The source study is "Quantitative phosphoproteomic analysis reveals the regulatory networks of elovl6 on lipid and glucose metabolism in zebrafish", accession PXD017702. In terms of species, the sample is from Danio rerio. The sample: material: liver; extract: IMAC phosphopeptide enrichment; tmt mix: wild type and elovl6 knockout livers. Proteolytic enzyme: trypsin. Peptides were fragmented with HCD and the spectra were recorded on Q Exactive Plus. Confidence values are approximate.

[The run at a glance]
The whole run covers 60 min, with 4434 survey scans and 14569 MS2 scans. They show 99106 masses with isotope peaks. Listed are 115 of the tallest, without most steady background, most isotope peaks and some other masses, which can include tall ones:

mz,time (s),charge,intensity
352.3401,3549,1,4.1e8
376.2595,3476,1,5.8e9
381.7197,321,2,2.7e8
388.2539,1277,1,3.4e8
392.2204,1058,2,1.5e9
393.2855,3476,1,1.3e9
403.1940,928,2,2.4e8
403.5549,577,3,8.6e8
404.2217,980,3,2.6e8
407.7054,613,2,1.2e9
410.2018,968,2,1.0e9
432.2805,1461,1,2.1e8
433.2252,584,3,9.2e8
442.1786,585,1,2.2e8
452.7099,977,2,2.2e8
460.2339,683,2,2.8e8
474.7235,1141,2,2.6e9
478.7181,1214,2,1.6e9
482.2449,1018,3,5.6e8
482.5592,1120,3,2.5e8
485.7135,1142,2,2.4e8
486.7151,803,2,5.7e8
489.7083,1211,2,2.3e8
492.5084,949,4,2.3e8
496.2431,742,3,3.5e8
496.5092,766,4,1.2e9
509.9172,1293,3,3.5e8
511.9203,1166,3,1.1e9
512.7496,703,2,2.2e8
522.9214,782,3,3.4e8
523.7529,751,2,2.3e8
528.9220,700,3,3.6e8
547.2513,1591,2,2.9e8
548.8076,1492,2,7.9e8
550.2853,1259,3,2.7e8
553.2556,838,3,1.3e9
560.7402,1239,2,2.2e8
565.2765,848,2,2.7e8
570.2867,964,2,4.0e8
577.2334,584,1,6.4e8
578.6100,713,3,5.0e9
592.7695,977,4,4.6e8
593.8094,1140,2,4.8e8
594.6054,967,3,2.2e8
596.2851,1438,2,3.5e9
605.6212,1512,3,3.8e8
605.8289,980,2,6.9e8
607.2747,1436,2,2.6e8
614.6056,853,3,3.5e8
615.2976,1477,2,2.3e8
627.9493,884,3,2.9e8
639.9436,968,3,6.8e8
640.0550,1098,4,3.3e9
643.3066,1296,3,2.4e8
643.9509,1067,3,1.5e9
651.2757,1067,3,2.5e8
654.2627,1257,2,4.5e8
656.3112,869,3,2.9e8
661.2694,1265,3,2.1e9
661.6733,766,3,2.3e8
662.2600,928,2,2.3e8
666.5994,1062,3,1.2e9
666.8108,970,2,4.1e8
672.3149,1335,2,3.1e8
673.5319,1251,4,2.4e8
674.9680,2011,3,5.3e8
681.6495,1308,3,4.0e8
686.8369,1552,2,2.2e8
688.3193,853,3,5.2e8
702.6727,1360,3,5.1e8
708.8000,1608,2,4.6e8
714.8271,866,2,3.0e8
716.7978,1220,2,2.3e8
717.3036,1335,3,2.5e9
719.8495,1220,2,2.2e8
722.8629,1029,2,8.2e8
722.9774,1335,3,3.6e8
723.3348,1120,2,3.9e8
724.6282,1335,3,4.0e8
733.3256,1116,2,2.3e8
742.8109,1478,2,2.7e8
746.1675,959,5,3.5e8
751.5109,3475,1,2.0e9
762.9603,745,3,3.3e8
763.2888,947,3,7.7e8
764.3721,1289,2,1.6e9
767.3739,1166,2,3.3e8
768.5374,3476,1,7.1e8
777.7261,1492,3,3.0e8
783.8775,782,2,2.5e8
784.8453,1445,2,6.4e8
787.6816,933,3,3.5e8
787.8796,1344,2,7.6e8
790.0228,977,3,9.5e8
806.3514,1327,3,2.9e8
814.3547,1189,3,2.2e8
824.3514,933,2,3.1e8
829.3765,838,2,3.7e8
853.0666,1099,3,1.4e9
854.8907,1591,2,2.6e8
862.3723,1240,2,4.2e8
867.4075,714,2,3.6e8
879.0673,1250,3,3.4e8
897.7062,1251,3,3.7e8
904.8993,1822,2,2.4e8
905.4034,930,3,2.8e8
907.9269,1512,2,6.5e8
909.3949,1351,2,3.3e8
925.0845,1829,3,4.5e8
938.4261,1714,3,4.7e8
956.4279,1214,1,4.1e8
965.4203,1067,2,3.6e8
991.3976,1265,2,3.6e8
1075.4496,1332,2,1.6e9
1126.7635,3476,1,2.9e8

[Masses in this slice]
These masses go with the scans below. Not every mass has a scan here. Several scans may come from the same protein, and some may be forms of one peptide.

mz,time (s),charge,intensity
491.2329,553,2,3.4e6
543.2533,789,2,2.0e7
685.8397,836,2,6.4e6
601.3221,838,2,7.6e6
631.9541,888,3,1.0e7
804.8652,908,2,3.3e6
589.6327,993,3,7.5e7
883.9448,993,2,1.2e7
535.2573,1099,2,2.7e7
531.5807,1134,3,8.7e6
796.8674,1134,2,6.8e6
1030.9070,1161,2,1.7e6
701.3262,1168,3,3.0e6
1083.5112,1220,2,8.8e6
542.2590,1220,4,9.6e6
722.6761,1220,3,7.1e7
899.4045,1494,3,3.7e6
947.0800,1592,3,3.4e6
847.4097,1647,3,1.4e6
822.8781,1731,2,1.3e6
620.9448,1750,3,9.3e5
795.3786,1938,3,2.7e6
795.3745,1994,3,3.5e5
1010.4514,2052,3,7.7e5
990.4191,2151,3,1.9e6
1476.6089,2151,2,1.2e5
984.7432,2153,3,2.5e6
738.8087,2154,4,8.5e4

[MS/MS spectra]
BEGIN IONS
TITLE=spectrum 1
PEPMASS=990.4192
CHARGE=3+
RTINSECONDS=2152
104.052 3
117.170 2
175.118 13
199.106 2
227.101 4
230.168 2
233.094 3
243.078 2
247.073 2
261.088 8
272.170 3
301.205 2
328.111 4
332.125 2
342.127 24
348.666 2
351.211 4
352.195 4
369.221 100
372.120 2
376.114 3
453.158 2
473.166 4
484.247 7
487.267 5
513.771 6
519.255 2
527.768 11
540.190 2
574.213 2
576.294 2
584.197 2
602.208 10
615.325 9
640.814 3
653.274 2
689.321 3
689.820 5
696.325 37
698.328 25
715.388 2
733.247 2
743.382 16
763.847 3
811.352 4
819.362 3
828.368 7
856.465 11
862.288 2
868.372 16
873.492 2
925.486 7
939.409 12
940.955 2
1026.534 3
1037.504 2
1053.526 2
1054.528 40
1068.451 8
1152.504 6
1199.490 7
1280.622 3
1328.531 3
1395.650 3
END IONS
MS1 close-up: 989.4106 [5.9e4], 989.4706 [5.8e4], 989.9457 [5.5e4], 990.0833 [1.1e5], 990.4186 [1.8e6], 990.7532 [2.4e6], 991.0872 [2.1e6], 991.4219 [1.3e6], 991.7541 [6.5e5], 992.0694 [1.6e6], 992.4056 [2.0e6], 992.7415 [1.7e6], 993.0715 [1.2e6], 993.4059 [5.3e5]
Ion assignments: y1 at 175.12, y2 at 272.17, y3 at 369.22, y4 at 484.25, y6 at 696.33, y6 2+ at 348.67, y7 at 811.35, y8 at 868.37, y9 at 939.41, y10 at 1068.45, y11 at 1199.49, y12 at 1328.53, b1 at 301.21, b3 at 487.27, b4 at 615.33, b5 at 743.38, b6 at 856.47, b8 at 1152.50, y3-H2O at 351.21, y3-NH3 at 352.20, b7-H3PO4 at 925.49, b8-H3PO4 at 1054.53, b10-H3PO4 at 1280.62, b11-H3PO4 at 1395.65, a5 at 715.39, int. EP-CO at 199.11, int. EP at 227.10, int. EM-CO at 233.09, int. EM-H2O at 243.08, int. EM at 261.09, int. DPD at 328.11, int. MEA at 332.13, int. PED at 342.13, imm. M at 104.05, tag ion at 230.17
Rank 1: [TMT6plex]-AGEQQLS[Phospho]EPEDM[Oxidation]EMEAGDPDDPPR picked at isotope +1 (confidence 0.85); else something unlisted (confidence 0.15)
From: Ubiquitin carboxyl-terminal hydrolase 7 (usp7, F1QUS9)

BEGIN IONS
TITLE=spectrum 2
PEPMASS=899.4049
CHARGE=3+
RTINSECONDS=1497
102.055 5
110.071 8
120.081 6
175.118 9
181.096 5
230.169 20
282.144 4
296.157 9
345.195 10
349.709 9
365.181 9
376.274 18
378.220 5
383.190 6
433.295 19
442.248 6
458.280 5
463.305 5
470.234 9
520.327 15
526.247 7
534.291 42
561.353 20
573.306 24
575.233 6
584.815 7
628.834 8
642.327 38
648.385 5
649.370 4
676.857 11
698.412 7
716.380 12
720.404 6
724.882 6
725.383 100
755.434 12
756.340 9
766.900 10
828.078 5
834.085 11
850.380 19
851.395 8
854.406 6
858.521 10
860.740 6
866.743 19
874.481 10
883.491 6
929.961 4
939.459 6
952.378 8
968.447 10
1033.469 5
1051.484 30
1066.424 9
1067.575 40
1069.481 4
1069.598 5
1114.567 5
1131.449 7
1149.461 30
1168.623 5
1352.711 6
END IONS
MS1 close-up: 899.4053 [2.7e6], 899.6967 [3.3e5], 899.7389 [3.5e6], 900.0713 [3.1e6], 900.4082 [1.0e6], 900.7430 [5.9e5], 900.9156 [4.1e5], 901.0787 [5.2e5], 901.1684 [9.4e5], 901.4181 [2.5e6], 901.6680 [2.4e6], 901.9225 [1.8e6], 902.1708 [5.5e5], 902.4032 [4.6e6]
Ion assignments: y1 at 376.27, y2 at 433.30, y3 at 561.35, y4 at 698.41, y4 2+ at 349.71, y5 at 755.43, y5 2+ at 378.22, y7 at 883.49, y7 2+ at 442.25, y9 at 1067.58, y9 2+ at 534.29, y10 at 1168.62, y10 2+ at 584.82, y12 at 1352.71, y12 2+ at 676.86, y13 2+ at 725.38, b1 at 345.20, b2 at 458.28, b3 at 573.31, b6 at 952.38, b7 at 1066.42, y13-H2O 2+ at 716.38, y14-H3PO4 2+ at 766.90, y17-H3PO4 2+ at 929.96, b4-H3PO4 at 642.33, b6-H3PO4 at 854.41, b7-H3PO4 at 968.45, b8-H3PO4 at 1149.46, precursor-H3PO4 3+ at 866.74, int. PPS at 282.14, int. PPST at 383.19, imm. H at 110.07, tag ion at 230.17
Rank 1: [TMT6plex]-DLDS[Phospho]PDNT[Phospho]PPSTPSGAGHQGK[TMT6plex] (confidence 0.99)
From: SPT3 homolog, SAGA and STAGA complex component (supt3h, A0A0R4IR35)

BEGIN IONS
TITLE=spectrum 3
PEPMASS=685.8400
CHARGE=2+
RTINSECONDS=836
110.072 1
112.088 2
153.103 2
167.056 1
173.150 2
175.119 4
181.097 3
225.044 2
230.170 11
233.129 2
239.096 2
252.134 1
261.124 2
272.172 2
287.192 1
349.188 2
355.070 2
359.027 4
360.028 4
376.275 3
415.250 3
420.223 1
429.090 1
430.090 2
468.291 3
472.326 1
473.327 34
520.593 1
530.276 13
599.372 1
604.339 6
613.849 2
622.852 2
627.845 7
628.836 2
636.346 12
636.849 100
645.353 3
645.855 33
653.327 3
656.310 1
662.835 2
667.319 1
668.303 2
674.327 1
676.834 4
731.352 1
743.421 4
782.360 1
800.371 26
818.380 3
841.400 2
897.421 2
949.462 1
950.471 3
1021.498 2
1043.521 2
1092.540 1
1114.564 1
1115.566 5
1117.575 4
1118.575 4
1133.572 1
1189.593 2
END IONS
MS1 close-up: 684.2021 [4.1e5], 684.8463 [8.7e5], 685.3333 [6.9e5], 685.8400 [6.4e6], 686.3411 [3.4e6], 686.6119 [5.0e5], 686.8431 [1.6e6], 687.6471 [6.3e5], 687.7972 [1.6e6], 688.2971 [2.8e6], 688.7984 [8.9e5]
Ion assignments: y1 at 376.28, y2 at 473.33, y6 at 841.40, b1 at 287.19, b2 at 415.25, b3 at 530.28, b5 at 674.33, b6 at 731.35, y4-H3PO4 at 599.37, y6-H3PO4 at 743.42, b7-H3PO4 at 800.37, b8-H3PO4 at 897.42, precursor-H3PO4 2+ at 636.85, precursor-H2O 2+ at 676.83, tag ion at 230.17
Rank 1: [TMT6plex]-GQDGSGS[Phospho]PK[TMT6plex] (confidence 0.99)
From: Alpha-adducin (add1, A0A8M9PQG8)

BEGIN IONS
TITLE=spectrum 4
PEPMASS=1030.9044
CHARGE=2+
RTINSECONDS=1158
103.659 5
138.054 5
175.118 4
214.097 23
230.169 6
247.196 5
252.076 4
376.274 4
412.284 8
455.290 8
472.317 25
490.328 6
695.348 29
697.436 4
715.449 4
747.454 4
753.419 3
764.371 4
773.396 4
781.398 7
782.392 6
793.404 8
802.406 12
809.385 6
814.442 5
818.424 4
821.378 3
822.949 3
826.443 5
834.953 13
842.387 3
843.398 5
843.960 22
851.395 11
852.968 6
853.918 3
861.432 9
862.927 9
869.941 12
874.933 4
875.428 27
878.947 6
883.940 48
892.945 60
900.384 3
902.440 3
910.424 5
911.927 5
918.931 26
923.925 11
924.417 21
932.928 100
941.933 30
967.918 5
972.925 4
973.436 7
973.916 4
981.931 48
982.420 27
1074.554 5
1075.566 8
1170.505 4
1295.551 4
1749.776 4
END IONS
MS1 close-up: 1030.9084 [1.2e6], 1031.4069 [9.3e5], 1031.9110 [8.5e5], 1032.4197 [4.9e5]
Ion assignments: no ion series assigned
Rank 1: unassigned

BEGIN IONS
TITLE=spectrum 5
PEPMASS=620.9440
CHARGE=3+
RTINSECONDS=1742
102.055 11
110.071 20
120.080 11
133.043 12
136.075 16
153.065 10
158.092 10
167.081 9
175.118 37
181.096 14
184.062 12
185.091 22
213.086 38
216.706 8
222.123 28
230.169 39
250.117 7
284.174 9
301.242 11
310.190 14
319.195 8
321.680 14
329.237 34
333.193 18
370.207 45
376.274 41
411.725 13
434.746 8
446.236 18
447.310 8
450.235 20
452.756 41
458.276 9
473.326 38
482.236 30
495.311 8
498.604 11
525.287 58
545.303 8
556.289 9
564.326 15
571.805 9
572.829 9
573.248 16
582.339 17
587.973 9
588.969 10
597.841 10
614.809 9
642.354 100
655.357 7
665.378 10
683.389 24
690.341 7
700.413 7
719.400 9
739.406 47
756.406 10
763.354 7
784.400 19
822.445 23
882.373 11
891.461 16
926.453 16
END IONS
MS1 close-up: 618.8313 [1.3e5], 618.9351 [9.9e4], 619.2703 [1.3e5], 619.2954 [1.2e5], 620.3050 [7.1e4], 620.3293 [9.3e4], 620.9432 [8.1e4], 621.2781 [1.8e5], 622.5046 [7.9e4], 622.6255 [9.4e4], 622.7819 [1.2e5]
Ion assignments: y1 at 175.12, y5 at 545.30, y6 at 642.35, y6 2+ at 321.68, y7 at 739.41, y7 2+ at 370.21, b1 at 329.24, y1-NH3 at 158.09, y8-H3PO4 at 822.45, y8-H3PO4 2+ at 411.73, b3-H3PO4 at 495.31, b4-H3PO4 at 582.34, b5-H3PO4 at 683.39, b5-H2O at 763.35, a1 at 301.24, imm. C(cam) at 133.04, tag ion at 230.17
Rank 1: [TMT6plex]-VPS[Phospho]STC[Carbamidomethyl]T[Phospho]PPSSPVR (confidence 0.70); else [TMT6plex]-VPSS[Phospho]TC[Carbamidomethyl]T[Phospho]PPSSPVR (confidence 0.25)
Localization is not certain.
From: Alpha-adducin (add1, A0A8M9PQG8)

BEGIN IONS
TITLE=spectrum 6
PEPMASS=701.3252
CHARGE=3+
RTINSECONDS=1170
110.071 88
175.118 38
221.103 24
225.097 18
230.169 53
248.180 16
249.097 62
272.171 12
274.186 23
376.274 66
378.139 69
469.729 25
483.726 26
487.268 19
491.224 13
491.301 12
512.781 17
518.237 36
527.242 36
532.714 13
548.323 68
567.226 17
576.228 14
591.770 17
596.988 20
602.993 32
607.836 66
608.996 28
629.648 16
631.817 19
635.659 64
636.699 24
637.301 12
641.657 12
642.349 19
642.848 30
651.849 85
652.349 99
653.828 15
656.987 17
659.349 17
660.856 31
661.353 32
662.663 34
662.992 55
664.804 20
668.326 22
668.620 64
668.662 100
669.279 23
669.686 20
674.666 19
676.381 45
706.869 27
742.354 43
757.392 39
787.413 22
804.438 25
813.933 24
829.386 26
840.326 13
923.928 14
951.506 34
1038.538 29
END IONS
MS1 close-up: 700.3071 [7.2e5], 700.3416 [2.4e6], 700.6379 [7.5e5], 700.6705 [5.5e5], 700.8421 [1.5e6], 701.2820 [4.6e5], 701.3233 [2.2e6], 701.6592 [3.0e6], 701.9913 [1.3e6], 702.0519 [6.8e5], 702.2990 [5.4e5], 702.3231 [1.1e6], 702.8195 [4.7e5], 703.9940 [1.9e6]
Ion assignments: y1 at 376.27, y2 at 491.30, y3 at 548.32, y4 at 676.38, y5 at 804.44, y6 at 951.51, y7 at 1038.54, y9 2+ at 631.82, b2 at 487.27, b5 at 840.33, b7 2+ at 532.71, b8 2+ at 576.23, y4-NH3 at 659.35, y5-NH3 at 787.41, b5-H3PO4 at 742.35, b6-H3PO4 at 829.39, b7-H3PO4 2+ at 483.73, b8-H3PO4 2+ at 527.24, b8-H2O 2+ at 567.23, b10-H3PO4 2+ at 664.80, precursor-H3PO4 3+ at 668.66, int. SFQQ at 491.22, imm. H at 110.07, tag ion at 230.17
Rank 1: [TMT6plex]-QES[Phospho]ADSHSFQQGDK[TMT6plex] (confidence 0.99)
From: E3 ubiquitin-protein ligase MIB2 (mib2, A0AR23)

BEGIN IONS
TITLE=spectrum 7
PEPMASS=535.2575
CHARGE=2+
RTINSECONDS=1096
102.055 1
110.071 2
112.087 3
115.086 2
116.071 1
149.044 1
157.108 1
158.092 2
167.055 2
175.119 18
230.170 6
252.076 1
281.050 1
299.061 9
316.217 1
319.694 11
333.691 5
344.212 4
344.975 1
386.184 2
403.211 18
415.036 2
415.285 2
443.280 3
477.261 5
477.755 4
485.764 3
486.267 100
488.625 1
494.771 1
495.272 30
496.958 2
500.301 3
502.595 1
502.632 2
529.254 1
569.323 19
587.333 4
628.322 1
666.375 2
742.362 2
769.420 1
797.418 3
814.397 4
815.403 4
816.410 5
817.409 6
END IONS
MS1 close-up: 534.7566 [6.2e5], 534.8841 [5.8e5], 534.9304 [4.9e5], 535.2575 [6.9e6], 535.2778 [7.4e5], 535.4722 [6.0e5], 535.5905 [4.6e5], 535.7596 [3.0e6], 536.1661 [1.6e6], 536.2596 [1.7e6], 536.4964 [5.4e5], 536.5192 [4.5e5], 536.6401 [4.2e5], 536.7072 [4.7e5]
Ion assignments: y1 at 175.12, y3 at 403.21, b1 at 344.21, b2 at 443.28, b3 at 500.30, y1-H2O at 157.11, y1-NH3 at 158.09, y3-NH3 at 386.18, y5-H3PO4 at 529.25, y6-H3PO4 at 628.32, b4-H3PO4 at 569.32, b5-H3PO4 at 666.38, b6-H3PO4 at 797.42, a1 at 316.22, a2 at 415.29, precursor-H3PO4 2+ at 486.27, imm. R-NH3 at 112.09, tag ion at 230.17
Rank 1: [TMT6plex]-NVGS[Phospho]PMR (confidence 0.99)
From: Myoneurin (mynn, Q7ZVR6)

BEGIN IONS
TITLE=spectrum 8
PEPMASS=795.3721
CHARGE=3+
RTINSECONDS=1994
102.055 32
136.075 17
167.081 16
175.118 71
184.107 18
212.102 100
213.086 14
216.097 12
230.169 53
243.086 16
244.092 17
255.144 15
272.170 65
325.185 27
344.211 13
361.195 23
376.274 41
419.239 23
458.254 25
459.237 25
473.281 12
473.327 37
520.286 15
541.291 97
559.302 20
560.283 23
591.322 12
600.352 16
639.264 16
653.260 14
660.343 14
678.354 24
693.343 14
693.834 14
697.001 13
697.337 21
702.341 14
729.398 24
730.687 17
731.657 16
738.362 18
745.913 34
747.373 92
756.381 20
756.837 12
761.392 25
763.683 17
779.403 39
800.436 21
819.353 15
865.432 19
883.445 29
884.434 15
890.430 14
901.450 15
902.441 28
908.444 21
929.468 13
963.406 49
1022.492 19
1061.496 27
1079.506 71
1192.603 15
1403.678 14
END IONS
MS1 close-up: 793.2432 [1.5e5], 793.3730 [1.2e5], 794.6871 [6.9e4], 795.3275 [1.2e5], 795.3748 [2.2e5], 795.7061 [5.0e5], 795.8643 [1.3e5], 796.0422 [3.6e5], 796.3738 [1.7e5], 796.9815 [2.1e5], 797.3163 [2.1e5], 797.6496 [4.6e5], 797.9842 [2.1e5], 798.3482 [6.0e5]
Ion assignments: y1 at 175.12, y2 at 272.17, y3 at 419.24, y4 at 520.29, y5 at 591.32, y6 at 678.35, y7 at 779.40, y8 at 908.44, y9 at 1022.49, y10 at 1079.51, y13 at 1403.68, y13 2+ at 702.34, b2 at 344.21, b3 at 458.25, b4 at 639.26, y2-NH3 at 255.14, y6-H2O at 660.34, y7-H2O at 761.39, y8-H2O at 890.43, y10-H2O at 1061.50, y13-H2O 2+ at 693.34, y13-NH3 2+ at 693.83, b4-H3PO4 at 541.29, b6-H2O at 819.35, b8-H3PO4 at 883.45, b8-H2O at 963.41, int. PN-CO at 184.11, int. PN at 212.10, int. NE-CO at 216.10, int. NE at 244.09, int. PNL at 325.19, imm. E at 102.06, tag ion at 230.17
Rank 1: [TMT6plex]-GGNT[Phospho]PTGSPNLGNETSATFPR (confidence 0.90); else [TMT6plex]-GGNTPT[Phospho]GSPNLGNETSATFPR (confidence 0.05)
Localization is not certain.
From: Ral guanine nucleotide dissociation stimulator-like 2 isoform X1 (rgl2, A0A8M2B5A7)

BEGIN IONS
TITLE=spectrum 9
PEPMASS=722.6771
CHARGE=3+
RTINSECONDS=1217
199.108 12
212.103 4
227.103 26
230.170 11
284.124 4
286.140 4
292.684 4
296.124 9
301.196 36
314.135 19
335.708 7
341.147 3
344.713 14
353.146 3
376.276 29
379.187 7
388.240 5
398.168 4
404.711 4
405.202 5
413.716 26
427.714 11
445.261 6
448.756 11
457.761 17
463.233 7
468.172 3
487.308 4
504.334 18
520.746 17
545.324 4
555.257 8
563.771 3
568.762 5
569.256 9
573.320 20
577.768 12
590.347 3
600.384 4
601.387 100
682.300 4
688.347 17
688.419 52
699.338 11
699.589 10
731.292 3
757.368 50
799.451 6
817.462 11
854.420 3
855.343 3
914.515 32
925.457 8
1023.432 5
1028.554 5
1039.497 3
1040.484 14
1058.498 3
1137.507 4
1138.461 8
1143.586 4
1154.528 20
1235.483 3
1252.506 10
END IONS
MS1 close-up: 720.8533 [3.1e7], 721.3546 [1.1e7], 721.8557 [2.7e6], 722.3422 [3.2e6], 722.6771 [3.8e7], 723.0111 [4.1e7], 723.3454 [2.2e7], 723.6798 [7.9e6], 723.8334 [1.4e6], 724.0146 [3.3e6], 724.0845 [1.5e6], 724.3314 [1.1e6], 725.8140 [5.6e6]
Ion assignments: y1 at 376.28, y2 at 504.33, y3 at 601.39, y3 2+ at 301.20, y4 at 688.42, y4 2+ at 344.71, y5 at 817.46, y6 at 914.52, y6 2+ at 457.76, y7 at 1028.55, y8 at 1143.59, b2 at 388.24, b3 at 445.26, b4 at 573.32, b5 at 688.35, b6 at 855.34, b8 at 1023.43, b9 at 1138.46, b10 at 1252.51, y2-NH3 at 487.31, y3-NH3 2+ at 292.68, y4-H2O 2+ at 335.71, y5-H2O at 799.45, y6-H2O 2+ at 448.76, b6-H3PO4 at 757.37, b7-H3PO4 at 854.42, b8-H3PO4 at 925.46, b9-H3PO4 at 1040.48, b10-H3PO4 at 1154.53, b10-NH3 at 1235.48, a4 at 545.32, int. PE-CO at 199.11, int. NP at 212.10, int. PE at 227.10, int. PAD at 284.12, int. PES-H2O at 296.12, int. PES at 314.14, int. NPE at 341.15, int. PADN at 398.17, tag ion at 230.17
Rank 1: [TMT6plex]-ASGQDS[Phospho]PADNPESPQK[TMT6plex] (confidence 0.99)
From: Alpha-adducin (add1, A0A8M9PQG8)

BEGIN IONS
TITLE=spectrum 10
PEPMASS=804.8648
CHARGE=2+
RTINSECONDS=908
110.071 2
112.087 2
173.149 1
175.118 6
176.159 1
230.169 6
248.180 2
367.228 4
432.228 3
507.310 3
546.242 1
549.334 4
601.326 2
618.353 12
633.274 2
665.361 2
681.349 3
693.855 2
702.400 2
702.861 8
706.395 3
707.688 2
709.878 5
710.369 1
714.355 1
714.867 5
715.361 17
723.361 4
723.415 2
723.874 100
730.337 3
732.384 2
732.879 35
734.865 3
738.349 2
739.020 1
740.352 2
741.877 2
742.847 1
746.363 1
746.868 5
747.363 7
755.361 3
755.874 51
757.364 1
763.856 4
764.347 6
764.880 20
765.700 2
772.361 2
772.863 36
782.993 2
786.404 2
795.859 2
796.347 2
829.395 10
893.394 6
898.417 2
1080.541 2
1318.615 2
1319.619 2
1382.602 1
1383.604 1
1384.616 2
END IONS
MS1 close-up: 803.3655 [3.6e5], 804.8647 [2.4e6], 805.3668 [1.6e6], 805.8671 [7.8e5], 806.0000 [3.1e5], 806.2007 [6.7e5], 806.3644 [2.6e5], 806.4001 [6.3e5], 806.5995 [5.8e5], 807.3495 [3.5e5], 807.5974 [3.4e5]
Ion assignments: y1 at 175.12, y6 at 796.35, y7 at 893.39, b2 at 549.33, y4-CH4SO at 546.24, y5-CH4SO at 633.27, y7-CH4SO at 829.40, b3-H3PO4 at 618.35, precursor-H3PO4 2+ at 755.87, precursor-CH4SO 2+ at 772.86, precursor-H2O 2+ at 795.86, imm. R-NH3 at 112.09, tag ion at 230.17
Rank 1: [TMT6plex]-YRS[Phospho]PVSQC[Carbamidomethyl]M[Oxidation]R (confidence 0.90)
From: TAR DNA-binding protein 43 (tardbpa, Q803N5)

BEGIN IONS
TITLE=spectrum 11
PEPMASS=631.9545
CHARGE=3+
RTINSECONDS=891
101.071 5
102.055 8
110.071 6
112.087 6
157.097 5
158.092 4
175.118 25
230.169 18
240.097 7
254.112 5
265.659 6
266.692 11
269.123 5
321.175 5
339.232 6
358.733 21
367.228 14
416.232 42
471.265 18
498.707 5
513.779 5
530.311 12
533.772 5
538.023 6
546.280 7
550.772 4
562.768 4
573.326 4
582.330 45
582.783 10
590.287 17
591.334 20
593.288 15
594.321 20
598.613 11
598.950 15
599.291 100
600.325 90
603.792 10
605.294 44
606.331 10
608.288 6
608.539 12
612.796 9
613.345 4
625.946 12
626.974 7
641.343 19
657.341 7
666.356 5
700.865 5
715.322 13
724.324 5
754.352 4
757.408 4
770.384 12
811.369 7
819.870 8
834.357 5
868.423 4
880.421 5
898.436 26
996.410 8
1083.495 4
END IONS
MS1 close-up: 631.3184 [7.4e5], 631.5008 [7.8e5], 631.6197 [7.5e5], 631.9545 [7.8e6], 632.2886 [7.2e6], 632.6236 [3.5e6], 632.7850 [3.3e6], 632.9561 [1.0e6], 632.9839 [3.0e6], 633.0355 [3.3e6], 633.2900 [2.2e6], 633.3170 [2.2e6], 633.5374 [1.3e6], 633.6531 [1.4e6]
Ion assignments: y1 at 175.12, y4 at 471.27, y9 at 996.41, y9 2+ at 498.71, b2 at 416.23, b4 at 641.34, b5 at 770.38, b6 at 898.44, y1-NH3 at 158.09, a4 at 613.35, precursor-H3PO4 3+ at 599.29, precursor-H2O 3+ at 625.95, imm. Q at 101.07, imm. E at 102.06, imm. R-NH3 at 112.09, tag ion at 230.17
Rank 1: [TMT6plex]-ADPQEQPSSSS[Phospho]PAQR (confidence 0.25); else [TMT6plex]-ADPQEQPSS[Phospho]SSPAQR (confidence 0.10); else [TMT6plex]-ADPQEQPSSS[Phospho]SPAQR (confidence 0.05); else something unlisted (confidence 0.60)
Localization is not certain.
From: Splicing regulator SDE2 (sde2, Q7T293), if the peptide is right

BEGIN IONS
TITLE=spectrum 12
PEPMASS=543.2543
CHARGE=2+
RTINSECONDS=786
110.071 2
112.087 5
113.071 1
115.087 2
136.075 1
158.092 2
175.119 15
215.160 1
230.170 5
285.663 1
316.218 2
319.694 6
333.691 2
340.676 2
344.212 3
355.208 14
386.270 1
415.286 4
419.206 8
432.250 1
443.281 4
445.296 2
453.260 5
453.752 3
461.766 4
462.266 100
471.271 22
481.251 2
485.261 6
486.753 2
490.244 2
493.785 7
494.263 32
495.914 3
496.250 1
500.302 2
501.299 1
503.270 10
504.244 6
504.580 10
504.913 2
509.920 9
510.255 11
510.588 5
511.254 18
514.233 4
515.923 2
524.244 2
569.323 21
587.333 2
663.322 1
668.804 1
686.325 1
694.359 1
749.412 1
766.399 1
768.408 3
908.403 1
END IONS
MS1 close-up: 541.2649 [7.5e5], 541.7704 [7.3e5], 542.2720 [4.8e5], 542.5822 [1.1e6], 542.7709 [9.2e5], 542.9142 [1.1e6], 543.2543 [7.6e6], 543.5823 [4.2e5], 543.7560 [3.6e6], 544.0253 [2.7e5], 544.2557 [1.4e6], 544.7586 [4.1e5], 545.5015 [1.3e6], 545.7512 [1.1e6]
Compared with scan 7, this peptide measures about 15.99 Da heavier. Recurring here: scan 7's b1, b2, b3 and y1. Moved by the same mass: scan 7's y3 to 419.21.
Ion assignments: y1 at 175.12, y3 at 419.21, b1 at 344.21, b2 at 443.28, b3 at 500.30, y1-NH3 at 158.09, y3-CH4SO at 355.21, b4-H3PO4 at 569.32, a1 at 316.22, a2 at 415.29, precursor-H3PO4 2+ at 494.26, precursor-CH4SO 2+ at 511.25, imm. R-NH3 at 112.09, tag ion at 230.17
Rank 1: [TMT6plex]-NVGS[Phospho]PM[Oxidation]R (confidence 0.95)
From: Myoneurin (mynn, Q7ZVR6)

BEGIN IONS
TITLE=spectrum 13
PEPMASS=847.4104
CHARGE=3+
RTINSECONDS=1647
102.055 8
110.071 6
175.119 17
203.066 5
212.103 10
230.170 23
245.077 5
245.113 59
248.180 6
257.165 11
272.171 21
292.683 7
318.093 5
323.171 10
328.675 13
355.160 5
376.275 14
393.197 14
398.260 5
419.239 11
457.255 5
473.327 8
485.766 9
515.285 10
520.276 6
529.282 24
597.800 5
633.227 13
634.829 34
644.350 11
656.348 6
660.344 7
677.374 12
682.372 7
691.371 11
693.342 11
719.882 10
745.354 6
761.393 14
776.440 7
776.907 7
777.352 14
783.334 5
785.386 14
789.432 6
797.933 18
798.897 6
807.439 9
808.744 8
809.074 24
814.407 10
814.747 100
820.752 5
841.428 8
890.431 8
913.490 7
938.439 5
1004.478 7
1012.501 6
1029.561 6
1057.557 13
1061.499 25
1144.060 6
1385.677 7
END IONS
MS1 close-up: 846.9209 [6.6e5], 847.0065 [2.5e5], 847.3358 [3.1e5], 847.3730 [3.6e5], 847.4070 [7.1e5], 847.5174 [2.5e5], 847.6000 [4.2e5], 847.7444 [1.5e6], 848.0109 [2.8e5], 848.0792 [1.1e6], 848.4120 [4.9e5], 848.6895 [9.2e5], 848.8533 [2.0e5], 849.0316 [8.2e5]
Against scan 8, the neutral mass is about 156.11 Da heavier. Recurring here: scan 8's y1, y2 and y3.
Ion assignments: y1 at 175.12, y2 at 272.17, y3 at 419.24, b7 2+ at 457.26, b8 2+ at 485.77, b9 at 1057.56, b9 2+ at 529.28, b11 2+ at 634.83, b12 2+ at 691.37, b13 2+ at 719.88, b14 2+ at 776.91, b15 2+ at 841.43, b19 2+ at 1061.50, y6-H3PO4 at 660.34, y7-H3PO4 at 761.39, y8-H3PO4 at 890.43, y9-H3PO4 at 1004.48, y13-H3PO4 at 1385.68, y13-H3PO4 2+ at 693.34, b9-H2O 2+ at 520.28, b12-H2O 2+ at 682.37, b19-H3PO4 2+ at 1012.50, a9 at 1029.56, precursor-H3PO4 3+ at 814.75, int. PN at 212.10, imm. E at 102.06, tag ion at 230.17
Rank 1: [TMT6plex]-RGGNTPTGSPNLGNETS[Phospho]ATFPR (confidence 0.55); else [TMT6plex]-RGGNTPTGSPNLGNETSAT[Phospho]FPR (confidence 0.45)
Localization is not certain.
From: Ral guanine nucleotide dissociation stimulator-like 2 isoform X1 (rgl2, A0A8M2B5A7)

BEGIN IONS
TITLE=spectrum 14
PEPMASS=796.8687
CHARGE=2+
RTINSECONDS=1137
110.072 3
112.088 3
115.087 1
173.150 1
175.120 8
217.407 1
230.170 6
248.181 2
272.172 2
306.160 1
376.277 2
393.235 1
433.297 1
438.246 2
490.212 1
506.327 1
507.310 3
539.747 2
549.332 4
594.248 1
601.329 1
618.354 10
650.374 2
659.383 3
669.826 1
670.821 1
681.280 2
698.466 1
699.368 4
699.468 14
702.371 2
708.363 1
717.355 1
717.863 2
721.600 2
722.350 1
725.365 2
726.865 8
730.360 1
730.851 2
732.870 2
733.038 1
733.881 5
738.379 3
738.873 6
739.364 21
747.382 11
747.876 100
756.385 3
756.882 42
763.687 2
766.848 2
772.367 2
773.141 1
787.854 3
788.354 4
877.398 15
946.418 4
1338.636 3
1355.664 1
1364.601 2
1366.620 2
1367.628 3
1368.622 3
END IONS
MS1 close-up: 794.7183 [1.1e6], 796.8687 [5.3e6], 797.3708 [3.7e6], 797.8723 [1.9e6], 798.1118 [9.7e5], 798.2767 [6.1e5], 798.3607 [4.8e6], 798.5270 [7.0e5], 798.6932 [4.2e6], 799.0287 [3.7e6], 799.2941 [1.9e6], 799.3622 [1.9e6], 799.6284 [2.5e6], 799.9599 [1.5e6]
Against scan 10, the neutral mass is about 15.99 Da lighter. The peaks in common include scan 10's b2 and y1. Shifted by that mass: that scan's y7 to 877.40.
Ion assignments: y1 at 175.12, y2 at 306.16, y4 at 594.25, y5 at 681.28, y7 at 877.40, b1 at 393.24, b2 at 549.33, y8-H3PO4 at 946.42, b3-H3PO4 at 618.35, precursor-H3PO4 2+ at 747.88, precursor-H2O 2+ at 787.85, precursor-NH3 2+ at 788.35, imm. R-NH3 at 112.09, tag ion at 230.17
Rank 1: [TMT6plex]-YRS[Phospho]PVSQC[Carbamidomethyl]MR (confidence 0.99)
From: TAR DNA-binding protein 43 (tardbpa, Q803N5)

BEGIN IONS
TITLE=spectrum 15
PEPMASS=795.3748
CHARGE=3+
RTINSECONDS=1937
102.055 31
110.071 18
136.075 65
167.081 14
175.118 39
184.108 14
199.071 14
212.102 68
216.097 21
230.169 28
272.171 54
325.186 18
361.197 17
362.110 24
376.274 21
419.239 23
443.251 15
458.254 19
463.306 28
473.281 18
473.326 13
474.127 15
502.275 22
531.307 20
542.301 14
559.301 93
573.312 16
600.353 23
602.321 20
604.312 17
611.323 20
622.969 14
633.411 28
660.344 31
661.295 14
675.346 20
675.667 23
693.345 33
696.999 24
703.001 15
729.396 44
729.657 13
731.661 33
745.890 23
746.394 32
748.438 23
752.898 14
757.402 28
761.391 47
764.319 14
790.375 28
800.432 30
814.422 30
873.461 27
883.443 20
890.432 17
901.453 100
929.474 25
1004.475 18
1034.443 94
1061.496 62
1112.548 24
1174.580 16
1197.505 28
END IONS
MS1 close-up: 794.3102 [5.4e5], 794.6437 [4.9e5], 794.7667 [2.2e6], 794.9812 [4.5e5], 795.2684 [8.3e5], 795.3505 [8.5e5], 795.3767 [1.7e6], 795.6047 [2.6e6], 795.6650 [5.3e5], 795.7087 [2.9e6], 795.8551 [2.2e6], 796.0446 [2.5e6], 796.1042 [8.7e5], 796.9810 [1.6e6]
The same precursor as scan 8. A modification may sit on another residue here, which would move the fragments between the two sites. Shared peaks include scan 8's b3, y1, y2 and y3.
Ion assignments: y1 at 175.12, y2 at 272.17, y3 at 419.24, b3 at 458.25, b4 at 559.30, b6 at 757.40, b7 at 814.42, b8 at 901.45, b10 at 1112.55, y4-H3PO4 at 502.28, y5-H3PO4 at 573.31, y6-H3PO4 at 660.34, y7-H3PO4 at 761.39, y8-H3PO4 at 890.43, y9-H3PO4 at 1004.48, y10-H3PO4 at 1061.50, y11-H3PO4 at 1174.58, y13-H3PO4 2+ at 693.35, b8-H2O at 883.44, a4 at 531.31, a8 at 873.46, int. PNL at 325.19, imm. E at 102.06, tag ion at 230.17
Rank 1: [TMT6plex]-GGNTPTGSPNLGNETSAT[Phospho]FPR (confidence 0.95)
From: Ral guanine nucleotide dissociation stimulator-like 2 isoform X1 (rgl2, A0A8M2B5A7)

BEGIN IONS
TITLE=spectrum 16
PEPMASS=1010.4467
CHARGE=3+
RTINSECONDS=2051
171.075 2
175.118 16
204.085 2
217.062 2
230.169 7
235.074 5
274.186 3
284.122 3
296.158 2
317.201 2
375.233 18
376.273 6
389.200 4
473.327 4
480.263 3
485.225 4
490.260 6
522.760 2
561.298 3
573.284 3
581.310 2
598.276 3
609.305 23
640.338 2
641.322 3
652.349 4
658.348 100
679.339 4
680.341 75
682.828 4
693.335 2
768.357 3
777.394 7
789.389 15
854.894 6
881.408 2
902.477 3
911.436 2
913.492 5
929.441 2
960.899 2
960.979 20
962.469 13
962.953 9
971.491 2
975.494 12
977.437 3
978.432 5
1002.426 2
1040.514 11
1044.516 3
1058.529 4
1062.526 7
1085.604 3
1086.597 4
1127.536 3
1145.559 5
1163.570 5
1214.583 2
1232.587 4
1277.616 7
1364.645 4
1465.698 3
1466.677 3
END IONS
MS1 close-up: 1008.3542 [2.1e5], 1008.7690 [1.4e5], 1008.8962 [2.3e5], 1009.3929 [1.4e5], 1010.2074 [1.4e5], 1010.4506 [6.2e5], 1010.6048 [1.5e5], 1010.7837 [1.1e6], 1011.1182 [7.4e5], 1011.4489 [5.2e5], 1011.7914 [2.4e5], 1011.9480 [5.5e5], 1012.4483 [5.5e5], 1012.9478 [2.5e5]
Ion assignments: y1 at 175.12, y2 at 274.19, y3 at 375.23, y4 at 490.26, y5 at 561.30, y6 at 658.35, y7 at 789.39, y8 at 902.48, b1 at 317.20, b2 at 480.26, b3 at 609.31, b4 at 680.34, b5 at 777.39, b7 at 975.49, b8 at 1062.53, b9 at 1163.57, b10 at 1277.62, b11 at 1364.65, b12 at 1465.70, y6-H2O at 640.34, y6-NH3 at 641.32, y9-H3PO4 at 971.49, y10-H3PO4 at 1058.53, y11-H3PO4 2+ at 573.28, y12-H3PO4 at 1232.59, b8-H2O at 1044.52, b9-H2O at 1145.56, a3 at 581.31, a4 at 652.35, int. SM[Oxidation]-H2O at 217.06, int. SM[Oxidation] at 235.07, int. PAD at 284.12, int. PPT at 296.16, tag ion at 230.17
Rank 1: [TMT6plex]-SYEAPPTSTNSTSM[Oxidation]SSSS[Phospho]LMPADTVR (confidence 0.70); else [TMT6plex]-SYEAPPTSTNSTSM[Oxidation]SSS[Phospho]SLMPADTVR (confidence 0.25)
Localization is not certain.
From: MAGUK p55 subfamily member 6a isoform X2 (pals2a, A0AC58HFX7)

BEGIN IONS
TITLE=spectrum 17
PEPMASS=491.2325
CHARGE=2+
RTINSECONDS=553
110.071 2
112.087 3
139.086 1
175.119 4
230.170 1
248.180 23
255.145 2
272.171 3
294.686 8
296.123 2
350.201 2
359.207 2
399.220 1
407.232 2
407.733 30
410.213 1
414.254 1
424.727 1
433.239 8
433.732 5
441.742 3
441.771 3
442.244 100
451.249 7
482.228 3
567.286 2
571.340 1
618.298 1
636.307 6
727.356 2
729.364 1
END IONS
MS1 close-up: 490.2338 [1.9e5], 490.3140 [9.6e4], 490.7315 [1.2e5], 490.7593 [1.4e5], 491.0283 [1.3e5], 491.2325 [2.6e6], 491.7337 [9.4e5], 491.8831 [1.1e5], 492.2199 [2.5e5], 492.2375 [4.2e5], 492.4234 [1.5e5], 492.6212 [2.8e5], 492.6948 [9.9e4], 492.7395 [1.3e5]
Ion assignments: no ion series assigned
Rank 1: no confident match

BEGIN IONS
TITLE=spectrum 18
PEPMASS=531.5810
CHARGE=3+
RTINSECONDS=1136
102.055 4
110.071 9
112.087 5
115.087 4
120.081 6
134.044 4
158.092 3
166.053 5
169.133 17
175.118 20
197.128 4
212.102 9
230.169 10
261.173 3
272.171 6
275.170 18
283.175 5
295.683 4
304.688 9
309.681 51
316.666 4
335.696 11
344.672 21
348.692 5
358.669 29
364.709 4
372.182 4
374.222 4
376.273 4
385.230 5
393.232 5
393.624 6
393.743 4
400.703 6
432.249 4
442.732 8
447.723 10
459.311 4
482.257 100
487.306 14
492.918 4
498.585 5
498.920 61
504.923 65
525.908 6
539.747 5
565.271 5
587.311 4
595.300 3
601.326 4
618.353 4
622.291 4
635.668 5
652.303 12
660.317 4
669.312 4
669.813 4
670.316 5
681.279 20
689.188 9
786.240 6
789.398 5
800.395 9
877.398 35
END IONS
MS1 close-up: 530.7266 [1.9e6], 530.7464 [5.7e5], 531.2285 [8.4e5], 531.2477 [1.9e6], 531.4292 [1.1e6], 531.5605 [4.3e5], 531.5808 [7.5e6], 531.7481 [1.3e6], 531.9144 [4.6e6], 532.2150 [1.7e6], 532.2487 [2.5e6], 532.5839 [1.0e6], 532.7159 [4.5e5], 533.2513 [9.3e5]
Same neutral mass as scan 14, in a different charge state and at about the same time. Recurring here: that scan's b1, y1, y5 and y7.
Ion assignments: y1 at 175.12, y5 at 681.28, y7 at 877.40, b1 at 393.23, b2 2+ at 275.17, b3 2+ at 358.67, y1-NH3 at 158.09, b3-H3PO4 at 618.35, b3-H3PO4 2+ at 309.68, b5-H2O 2+ at 447.72, b8-H3PO4 2+ at 595.30, precursor-H3PO4 3+ at 498.92, precursor-NH3 3+ at 525.91, imm. R-NH3 at 112.09, tag ion at 230.17
Rank 1: [TMT6plex]-YRS[Phospho]PVSQC[Carbamidomethyl]MR (confidence 0.99)
From: TAR DNA-binding protein 43 (tardbpa, Q803N5)

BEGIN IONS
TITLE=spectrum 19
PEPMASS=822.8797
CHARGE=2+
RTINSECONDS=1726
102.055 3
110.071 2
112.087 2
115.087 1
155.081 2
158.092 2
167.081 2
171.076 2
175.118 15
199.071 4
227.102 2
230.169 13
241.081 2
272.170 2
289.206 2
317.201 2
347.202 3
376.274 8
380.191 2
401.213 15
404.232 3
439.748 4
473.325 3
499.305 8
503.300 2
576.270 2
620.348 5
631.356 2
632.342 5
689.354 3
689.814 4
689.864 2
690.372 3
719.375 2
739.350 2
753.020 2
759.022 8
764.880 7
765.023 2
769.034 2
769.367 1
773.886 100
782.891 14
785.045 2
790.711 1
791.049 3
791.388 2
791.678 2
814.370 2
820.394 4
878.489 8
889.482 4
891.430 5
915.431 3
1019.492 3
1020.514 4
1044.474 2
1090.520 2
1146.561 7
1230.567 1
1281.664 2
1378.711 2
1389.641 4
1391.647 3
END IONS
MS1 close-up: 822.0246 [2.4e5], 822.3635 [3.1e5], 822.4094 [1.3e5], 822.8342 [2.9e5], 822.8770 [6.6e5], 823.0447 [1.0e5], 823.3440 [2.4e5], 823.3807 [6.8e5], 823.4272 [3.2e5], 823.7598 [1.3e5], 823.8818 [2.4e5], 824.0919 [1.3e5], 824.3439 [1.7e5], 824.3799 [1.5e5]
Ion assignments: y1 at 175.12, y3 at 401.21, b1 at 317.20, b2 at 404.23, b3 at 503.30, b4 at 632.34, b5 at 719.38, b7 at 889.48, b8 at 1020.51, y1-NH3 at 158.09, y9-H3PO4 at 915.43, y10-H3PO4 at 1044.47, y12-H3PO4 at 1230.57, b10-H3PO4 at 1146.56, a1 at 289.21, precursor-H3PO4 2+ at 773.89, int. PE at 227.10, imm. E at 102.06, imm. R-NH3 at 112.09, tag ion at 230.17
Rank 1: [TMT6plex]-SSVESGLMGS[Phospho]PER (confidence 0.99)
From: LisH domain-containing protein ARMC9 (armc9, E7F187)

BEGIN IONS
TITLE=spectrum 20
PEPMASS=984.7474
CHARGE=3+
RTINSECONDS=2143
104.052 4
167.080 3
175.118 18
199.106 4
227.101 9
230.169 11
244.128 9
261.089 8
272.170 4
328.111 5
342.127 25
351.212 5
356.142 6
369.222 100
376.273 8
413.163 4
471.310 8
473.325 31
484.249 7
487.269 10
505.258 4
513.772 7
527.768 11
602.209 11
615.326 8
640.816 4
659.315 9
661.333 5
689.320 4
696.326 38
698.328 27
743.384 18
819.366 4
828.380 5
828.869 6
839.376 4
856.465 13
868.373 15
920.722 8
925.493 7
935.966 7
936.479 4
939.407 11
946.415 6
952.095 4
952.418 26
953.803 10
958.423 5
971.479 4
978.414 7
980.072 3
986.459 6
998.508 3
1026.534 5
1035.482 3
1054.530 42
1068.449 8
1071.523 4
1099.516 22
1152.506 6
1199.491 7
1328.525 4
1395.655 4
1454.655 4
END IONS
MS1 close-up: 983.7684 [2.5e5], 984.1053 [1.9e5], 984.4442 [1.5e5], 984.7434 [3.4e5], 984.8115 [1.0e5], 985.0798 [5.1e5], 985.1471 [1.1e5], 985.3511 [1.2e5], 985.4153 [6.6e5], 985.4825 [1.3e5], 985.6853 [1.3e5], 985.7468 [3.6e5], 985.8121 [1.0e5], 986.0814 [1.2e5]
Ion assignments: y1 at 175.12, y2 at 272.17, y3 at 369.22, y4 at 484.25, y6 at 696.33, y8 at 868.37, y9 at 939.41, y10 at 1068.45, y11 at 1199.49, y12 at 1328.53, b3 at 487.27, b4 at 615.33, b5 at 743.38, b6 at 856.47, b8 at 1152.51, y3-H2O at 351.21, b7-H3PO4 at 925.49, b8-H3PO4 at 1054.53, b11-H3PO4 at 1395.66, int. EP-CO at 199.11, int. EP at 227.10, int. ME at 261.09, int. DPD at 328.11, int. PED at 342.13, int. EPE at 356.14, int. PEDME at 602.21, imm. M at 104.05, tag ion at 230.17
Rank 1: [TMT6plex]-AGEQQLS[Phospho]EPEDMEMEAGDPDDPPR (confidence 0.90)
From: Ubiquitin carboxyl-terminal hydrolase 7 (usp7, F1QUS9)

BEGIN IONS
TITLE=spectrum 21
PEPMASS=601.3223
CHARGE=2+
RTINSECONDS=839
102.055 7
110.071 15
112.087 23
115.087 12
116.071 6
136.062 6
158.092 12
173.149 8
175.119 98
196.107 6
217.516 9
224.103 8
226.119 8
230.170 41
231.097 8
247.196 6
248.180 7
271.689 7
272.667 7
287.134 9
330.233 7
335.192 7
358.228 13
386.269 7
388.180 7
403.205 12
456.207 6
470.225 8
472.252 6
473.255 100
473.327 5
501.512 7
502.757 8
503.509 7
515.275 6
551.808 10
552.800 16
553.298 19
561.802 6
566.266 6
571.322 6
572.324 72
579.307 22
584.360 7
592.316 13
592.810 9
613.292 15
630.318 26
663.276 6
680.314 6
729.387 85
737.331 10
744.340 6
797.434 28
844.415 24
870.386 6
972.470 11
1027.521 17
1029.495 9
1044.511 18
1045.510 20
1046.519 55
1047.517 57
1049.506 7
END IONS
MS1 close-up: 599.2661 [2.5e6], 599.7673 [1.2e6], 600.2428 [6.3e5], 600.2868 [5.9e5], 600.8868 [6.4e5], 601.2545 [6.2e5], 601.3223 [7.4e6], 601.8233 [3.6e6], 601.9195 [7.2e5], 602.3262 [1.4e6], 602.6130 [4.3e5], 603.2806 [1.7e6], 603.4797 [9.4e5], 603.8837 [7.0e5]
Ion assignments: y1 at 175.12, y5 at 630.32, y6 at 729.39, y7 at 844.42, b1 at 358.23, b2 at 473.26, b3 at 572.32, b5 at 797.43, b7 at 1027.52, y1-NH3 at 158.09, y2-NH3 at 287.13, y3-NH3 at 388.18, y5-NH3 at 613.29, a1 at 330.23, precursor-H2O 2+ at 592.32, precursor-NH3 2+ at 592.81, int. PQ at 226.12, int. TE at 231.10, int. PQTE at 456.21, imm. E at 102.06, imm. R-NH3 at 112.09, tag ion at 230.17
Rank 1: [TMT6plex]-QDVPQTER (confidence 0.99)
From: Serum response factor-binding protein 1 (srfbp1, Q6DI30)

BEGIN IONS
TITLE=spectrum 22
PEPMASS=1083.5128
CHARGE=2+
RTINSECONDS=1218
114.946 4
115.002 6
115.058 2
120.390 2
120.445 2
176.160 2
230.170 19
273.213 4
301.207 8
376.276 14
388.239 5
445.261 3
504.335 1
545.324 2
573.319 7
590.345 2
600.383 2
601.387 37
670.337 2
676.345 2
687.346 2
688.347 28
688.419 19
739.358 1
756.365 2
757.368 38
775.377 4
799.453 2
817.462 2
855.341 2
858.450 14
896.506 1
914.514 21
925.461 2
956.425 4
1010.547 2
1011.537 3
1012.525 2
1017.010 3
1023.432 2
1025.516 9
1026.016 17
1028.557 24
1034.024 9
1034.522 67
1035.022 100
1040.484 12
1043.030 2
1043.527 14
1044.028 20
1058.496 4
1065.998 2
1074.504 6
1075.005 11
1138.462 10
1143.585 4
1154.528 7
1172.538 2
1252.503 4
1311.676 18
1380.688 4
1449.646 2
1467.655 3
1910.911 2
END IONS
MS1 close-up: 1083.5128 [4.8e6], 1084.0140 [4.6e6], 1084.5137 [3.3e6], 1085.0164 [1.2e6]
Same neutral mass as scan 9, at another charge and at about the same time. Recurring here: that scan's y1, y2, y3, y4, y5, y6, y7 and y8.
Ion assignments: y1 at 376.28, y2 at 504.34, y3 at 601.39, y4 at 688.42, y5 at 817.46, y6 at 914.51, y7 at 1028.56, y8 at 1143.59, y10 at 1311.68, b1 at 301.21, b2 at 388.24, b3 at 445.26, b4 at 573.32, b5 at 688.35, b6 at 855.34, b8 at 1023.43, b9 at 1138.46, b10 at 1252.50, y5-H2O at 799.45, y6-H2O at 896.51, y7-H2O at 1010.55, y7-NH3 at 1011.54, y11-H3PO4 at 1380.69, b5-H2O at 670.34, b6-H3PO4 at 757.37, b8-H3PO4 at 925.46, b9-H3PO4 at 1040.48, b10-H3PO4 at 1154.53, b13-H3PO4 at 1467.66, a1 at 273.21, a4 at 545.32, precursor-H3PO4 2+ at 1034.52, precursor-H2O 2+ at 1074.50, precursor-NH3 2+ at 1075.01, tag ion at 230.17, precursor-H3PO4 2+ isotope at 1035.02
Rank 1: [TMT6plex]-ASGQDS[Phospho]PADNPESPQK[TMT6plex] (confidence 0.99)
From: Alpha-adducin (add1, A0A8M9PQG8)

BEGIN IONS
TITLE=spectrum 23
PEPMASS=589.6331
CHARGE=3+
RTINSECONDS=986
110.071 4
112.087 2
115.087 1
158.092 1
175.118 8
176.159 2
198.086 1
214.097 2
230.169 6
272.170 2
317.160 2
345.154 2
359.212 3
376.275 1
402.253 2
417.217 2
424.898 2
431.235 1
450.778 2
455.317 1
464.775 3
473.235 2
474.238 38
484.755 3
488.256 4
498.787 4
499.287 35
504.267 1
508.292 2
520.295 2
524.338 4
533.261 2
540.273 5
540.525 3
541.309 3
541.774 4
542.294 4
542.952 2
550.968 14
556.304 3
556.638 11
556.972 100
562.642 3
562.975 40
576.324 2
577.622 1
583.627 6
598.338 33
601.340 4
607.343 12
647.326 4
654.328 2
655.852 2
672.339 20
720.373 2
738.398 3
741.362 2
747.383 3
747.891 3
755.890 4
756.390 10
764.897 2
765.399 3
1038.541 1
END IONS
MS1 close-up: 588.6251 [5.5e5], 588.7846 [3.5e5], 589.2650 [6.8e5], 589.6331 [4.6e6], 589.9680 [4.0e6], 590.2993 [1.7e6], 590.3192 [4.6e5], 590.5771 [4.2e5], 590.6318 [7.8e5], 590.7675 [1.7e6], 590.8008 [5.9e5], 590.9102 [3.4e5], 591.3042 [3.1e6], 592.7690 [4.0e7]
Ion assignments: y1 at 175.12, y4 at 417.22, y7 at 672.34, y10 2+ at 647.33, b1 at 359.21, b2 at 474.24, b4 2+ at 464.78, y1-NH3 at 158.09, y7-H2O at 654.33, y8-H3PO4 at 741.36, y10-H3PO4 2+ at 598.34, y11-H3PO4 2+ at 655.85, b5-H3PO4 2+ at 499.29, b7-H3PO4 2+ at 576.32, b11-H3PO4 2+ at 747.89, precursor-H3PO4 3+ at 556.97, precursor-H2O 3+ at 583.63, int. PK[TMT6plex] at 455.32, imm. R-NH3 at 112.09, tag ion at 230.17
Rank 1: [TMT6plex]-EDPK[TMT6plex]S[Phospho]PGTGANR (confidence 0.99)
From: PSME3-interacting protein isoform X1 (psme3ip1, A0AB32TBX7)

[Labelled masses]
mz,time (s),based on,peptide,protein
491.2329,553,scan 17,not assigned,-
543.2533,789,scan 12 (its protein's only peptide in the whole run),[TMT6plex]-NVGS[Phospho]PM[Oxidation]R,mynn (rests on one peptide)
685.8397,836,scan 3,[TMT6plex]-GQDGSGS[Phospho]PK[TMT6plex],add1
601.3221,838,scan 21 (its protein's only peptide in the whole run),[TMT6plex]-QDVPQTER,srfbp1 (rests on one peptide)
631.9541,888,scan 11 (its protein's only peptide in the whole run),[TMT6plex]-ADPQEQPSSSS[Phospho]PAQR (only a guess),"sde2, if the peptide is right (rests on one peptide)"
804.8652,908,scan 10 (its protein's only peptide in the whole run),[TMT6plex]-YRS[Phospho]PVSQC[Carbamidomethyl]M[Oxidation]R,tardbpa (rests on one peptide)
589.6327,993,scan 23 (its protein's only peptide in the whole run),[TMT6plex]-EDPK[TMT6plex]S[Phospho]PGTGANR,psme3ip1 (rests on one peptide)
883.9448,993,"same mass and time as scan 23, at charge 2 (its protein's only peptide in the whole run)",[TMT6plex]-EDPK[TMT6plex]S[Phospho]PGTGANR,psme3ip1 (rests on one peptide)
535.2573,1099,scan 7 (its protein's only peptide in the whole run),[TMT6plex]-NVGS[Phospho]PMR,mynn (rests on one peptide)
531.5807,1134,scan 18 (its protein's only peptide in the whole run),[TMT6plex]-YRS[Phospho]PVSQC[Carbamidomethyl]MR,tardbpa (rests on one peptide)
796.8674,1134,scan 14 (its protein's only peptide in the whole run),[TMT6plex]-YRS[Phospho]PVSQC[Carbamidomethyl]MR,tardbpa (rests on one peptide)
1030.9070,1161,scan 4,not assigned,-
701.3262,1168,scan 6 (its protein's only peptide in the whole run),[TMT6plex]-QES[Phospho]ADSHSFQQGDK[TMT6plex],mib2 (rests on one peptide)
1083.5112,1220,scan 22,[TMT6plex]-ASGQDS[Phospho]PADNPESPQK[TMT6plex],add1
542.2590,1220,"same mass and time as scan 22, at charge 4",[TMT6plex]-ASGQDS[Phospho]PADNPESPQK[TMT6plex],add1
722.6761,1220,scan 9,[TMT6plex]-ASGQDS[Phospho]PADNPESPQK[TMT6plex],add1
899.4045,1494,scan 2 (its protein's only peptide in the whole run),[TMT6plex]-DLDS[Phospho]PDNT[Phospho]PPSTPSGAGHQGK[TMT6plex],supt3h (rests on one peptide)
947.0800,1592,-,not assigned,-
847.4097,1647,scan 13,[TMT6plex]-RGGNTPTGSPNLGNETS[Phospho]ATFPR (site uncertain),rgl2
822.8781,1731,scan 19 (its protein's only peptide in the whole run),[TMT6plex]-SSVESGLMGS[Phospho]PER,armc9 (rests on one peptide)
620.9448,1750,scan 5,[TMT6plex]-VPS[Phospho]STC[Carbamidomethyl]T[Phospho]PPSSPVR (site uncertain),add1
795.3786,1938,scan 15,[TMT6plex]-GGNTPTGSPNLGNETSAT[Phospho]FPR,rgl2
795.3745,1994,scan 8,[TMT6plex]-GGNT[Phospho]PTGSPNLGNETSATFPR (site uncertain),rgl2
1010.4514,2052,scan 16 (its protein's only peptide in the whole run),[TMT6plex]-SYEAPPTSTNSTSM[Oxidation]SSSS[Phospho]LMPADTVR (site uncertain),pals2a (rests on one peptide)
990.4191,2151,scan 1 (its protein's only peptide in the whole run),[TMT6plex]-AGEQQLS[Phospho]EPEDM[Oxidation]EMEAGDPDDPPR picked at isotope +1,usp7 (rests on one peptide)
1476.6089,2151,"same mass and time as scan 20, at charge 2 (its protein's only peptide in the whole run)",[TMT6plex]-AGEQQLS[Phospho]EPEDMEMEAGDPDDPPR,usp7 (rests on one peptide)
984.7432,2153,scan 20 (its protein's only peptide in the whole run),[TMT6plex]-AGEQQLS[Phospho]EPEDMEMEAGDPDDPPR,usp7 (rests on one peptide)
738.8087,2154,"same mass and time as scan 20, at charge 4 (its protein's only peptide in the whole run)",[TMT6plex]-AGEQQLS[Phospho]EPEDMEMEAGDPDDPPR,usp7 (rests on one peptide)

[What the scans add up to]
- Scans 3, 5, 9 and 22: 3 peptides of Alpha-adducin (add1, A0A8M9PQG8). These scans cover residues 459-467, 693-708 and 736-749 of its 848 residues.
- Scans 8, 13 and 15: 2 peptides of Ral guanine nucleotide dissociation stimulator-like 2 isoform X1 (rgl2, A0A8M2B5A7). These scans cover residues 710-731 of its 744 residues.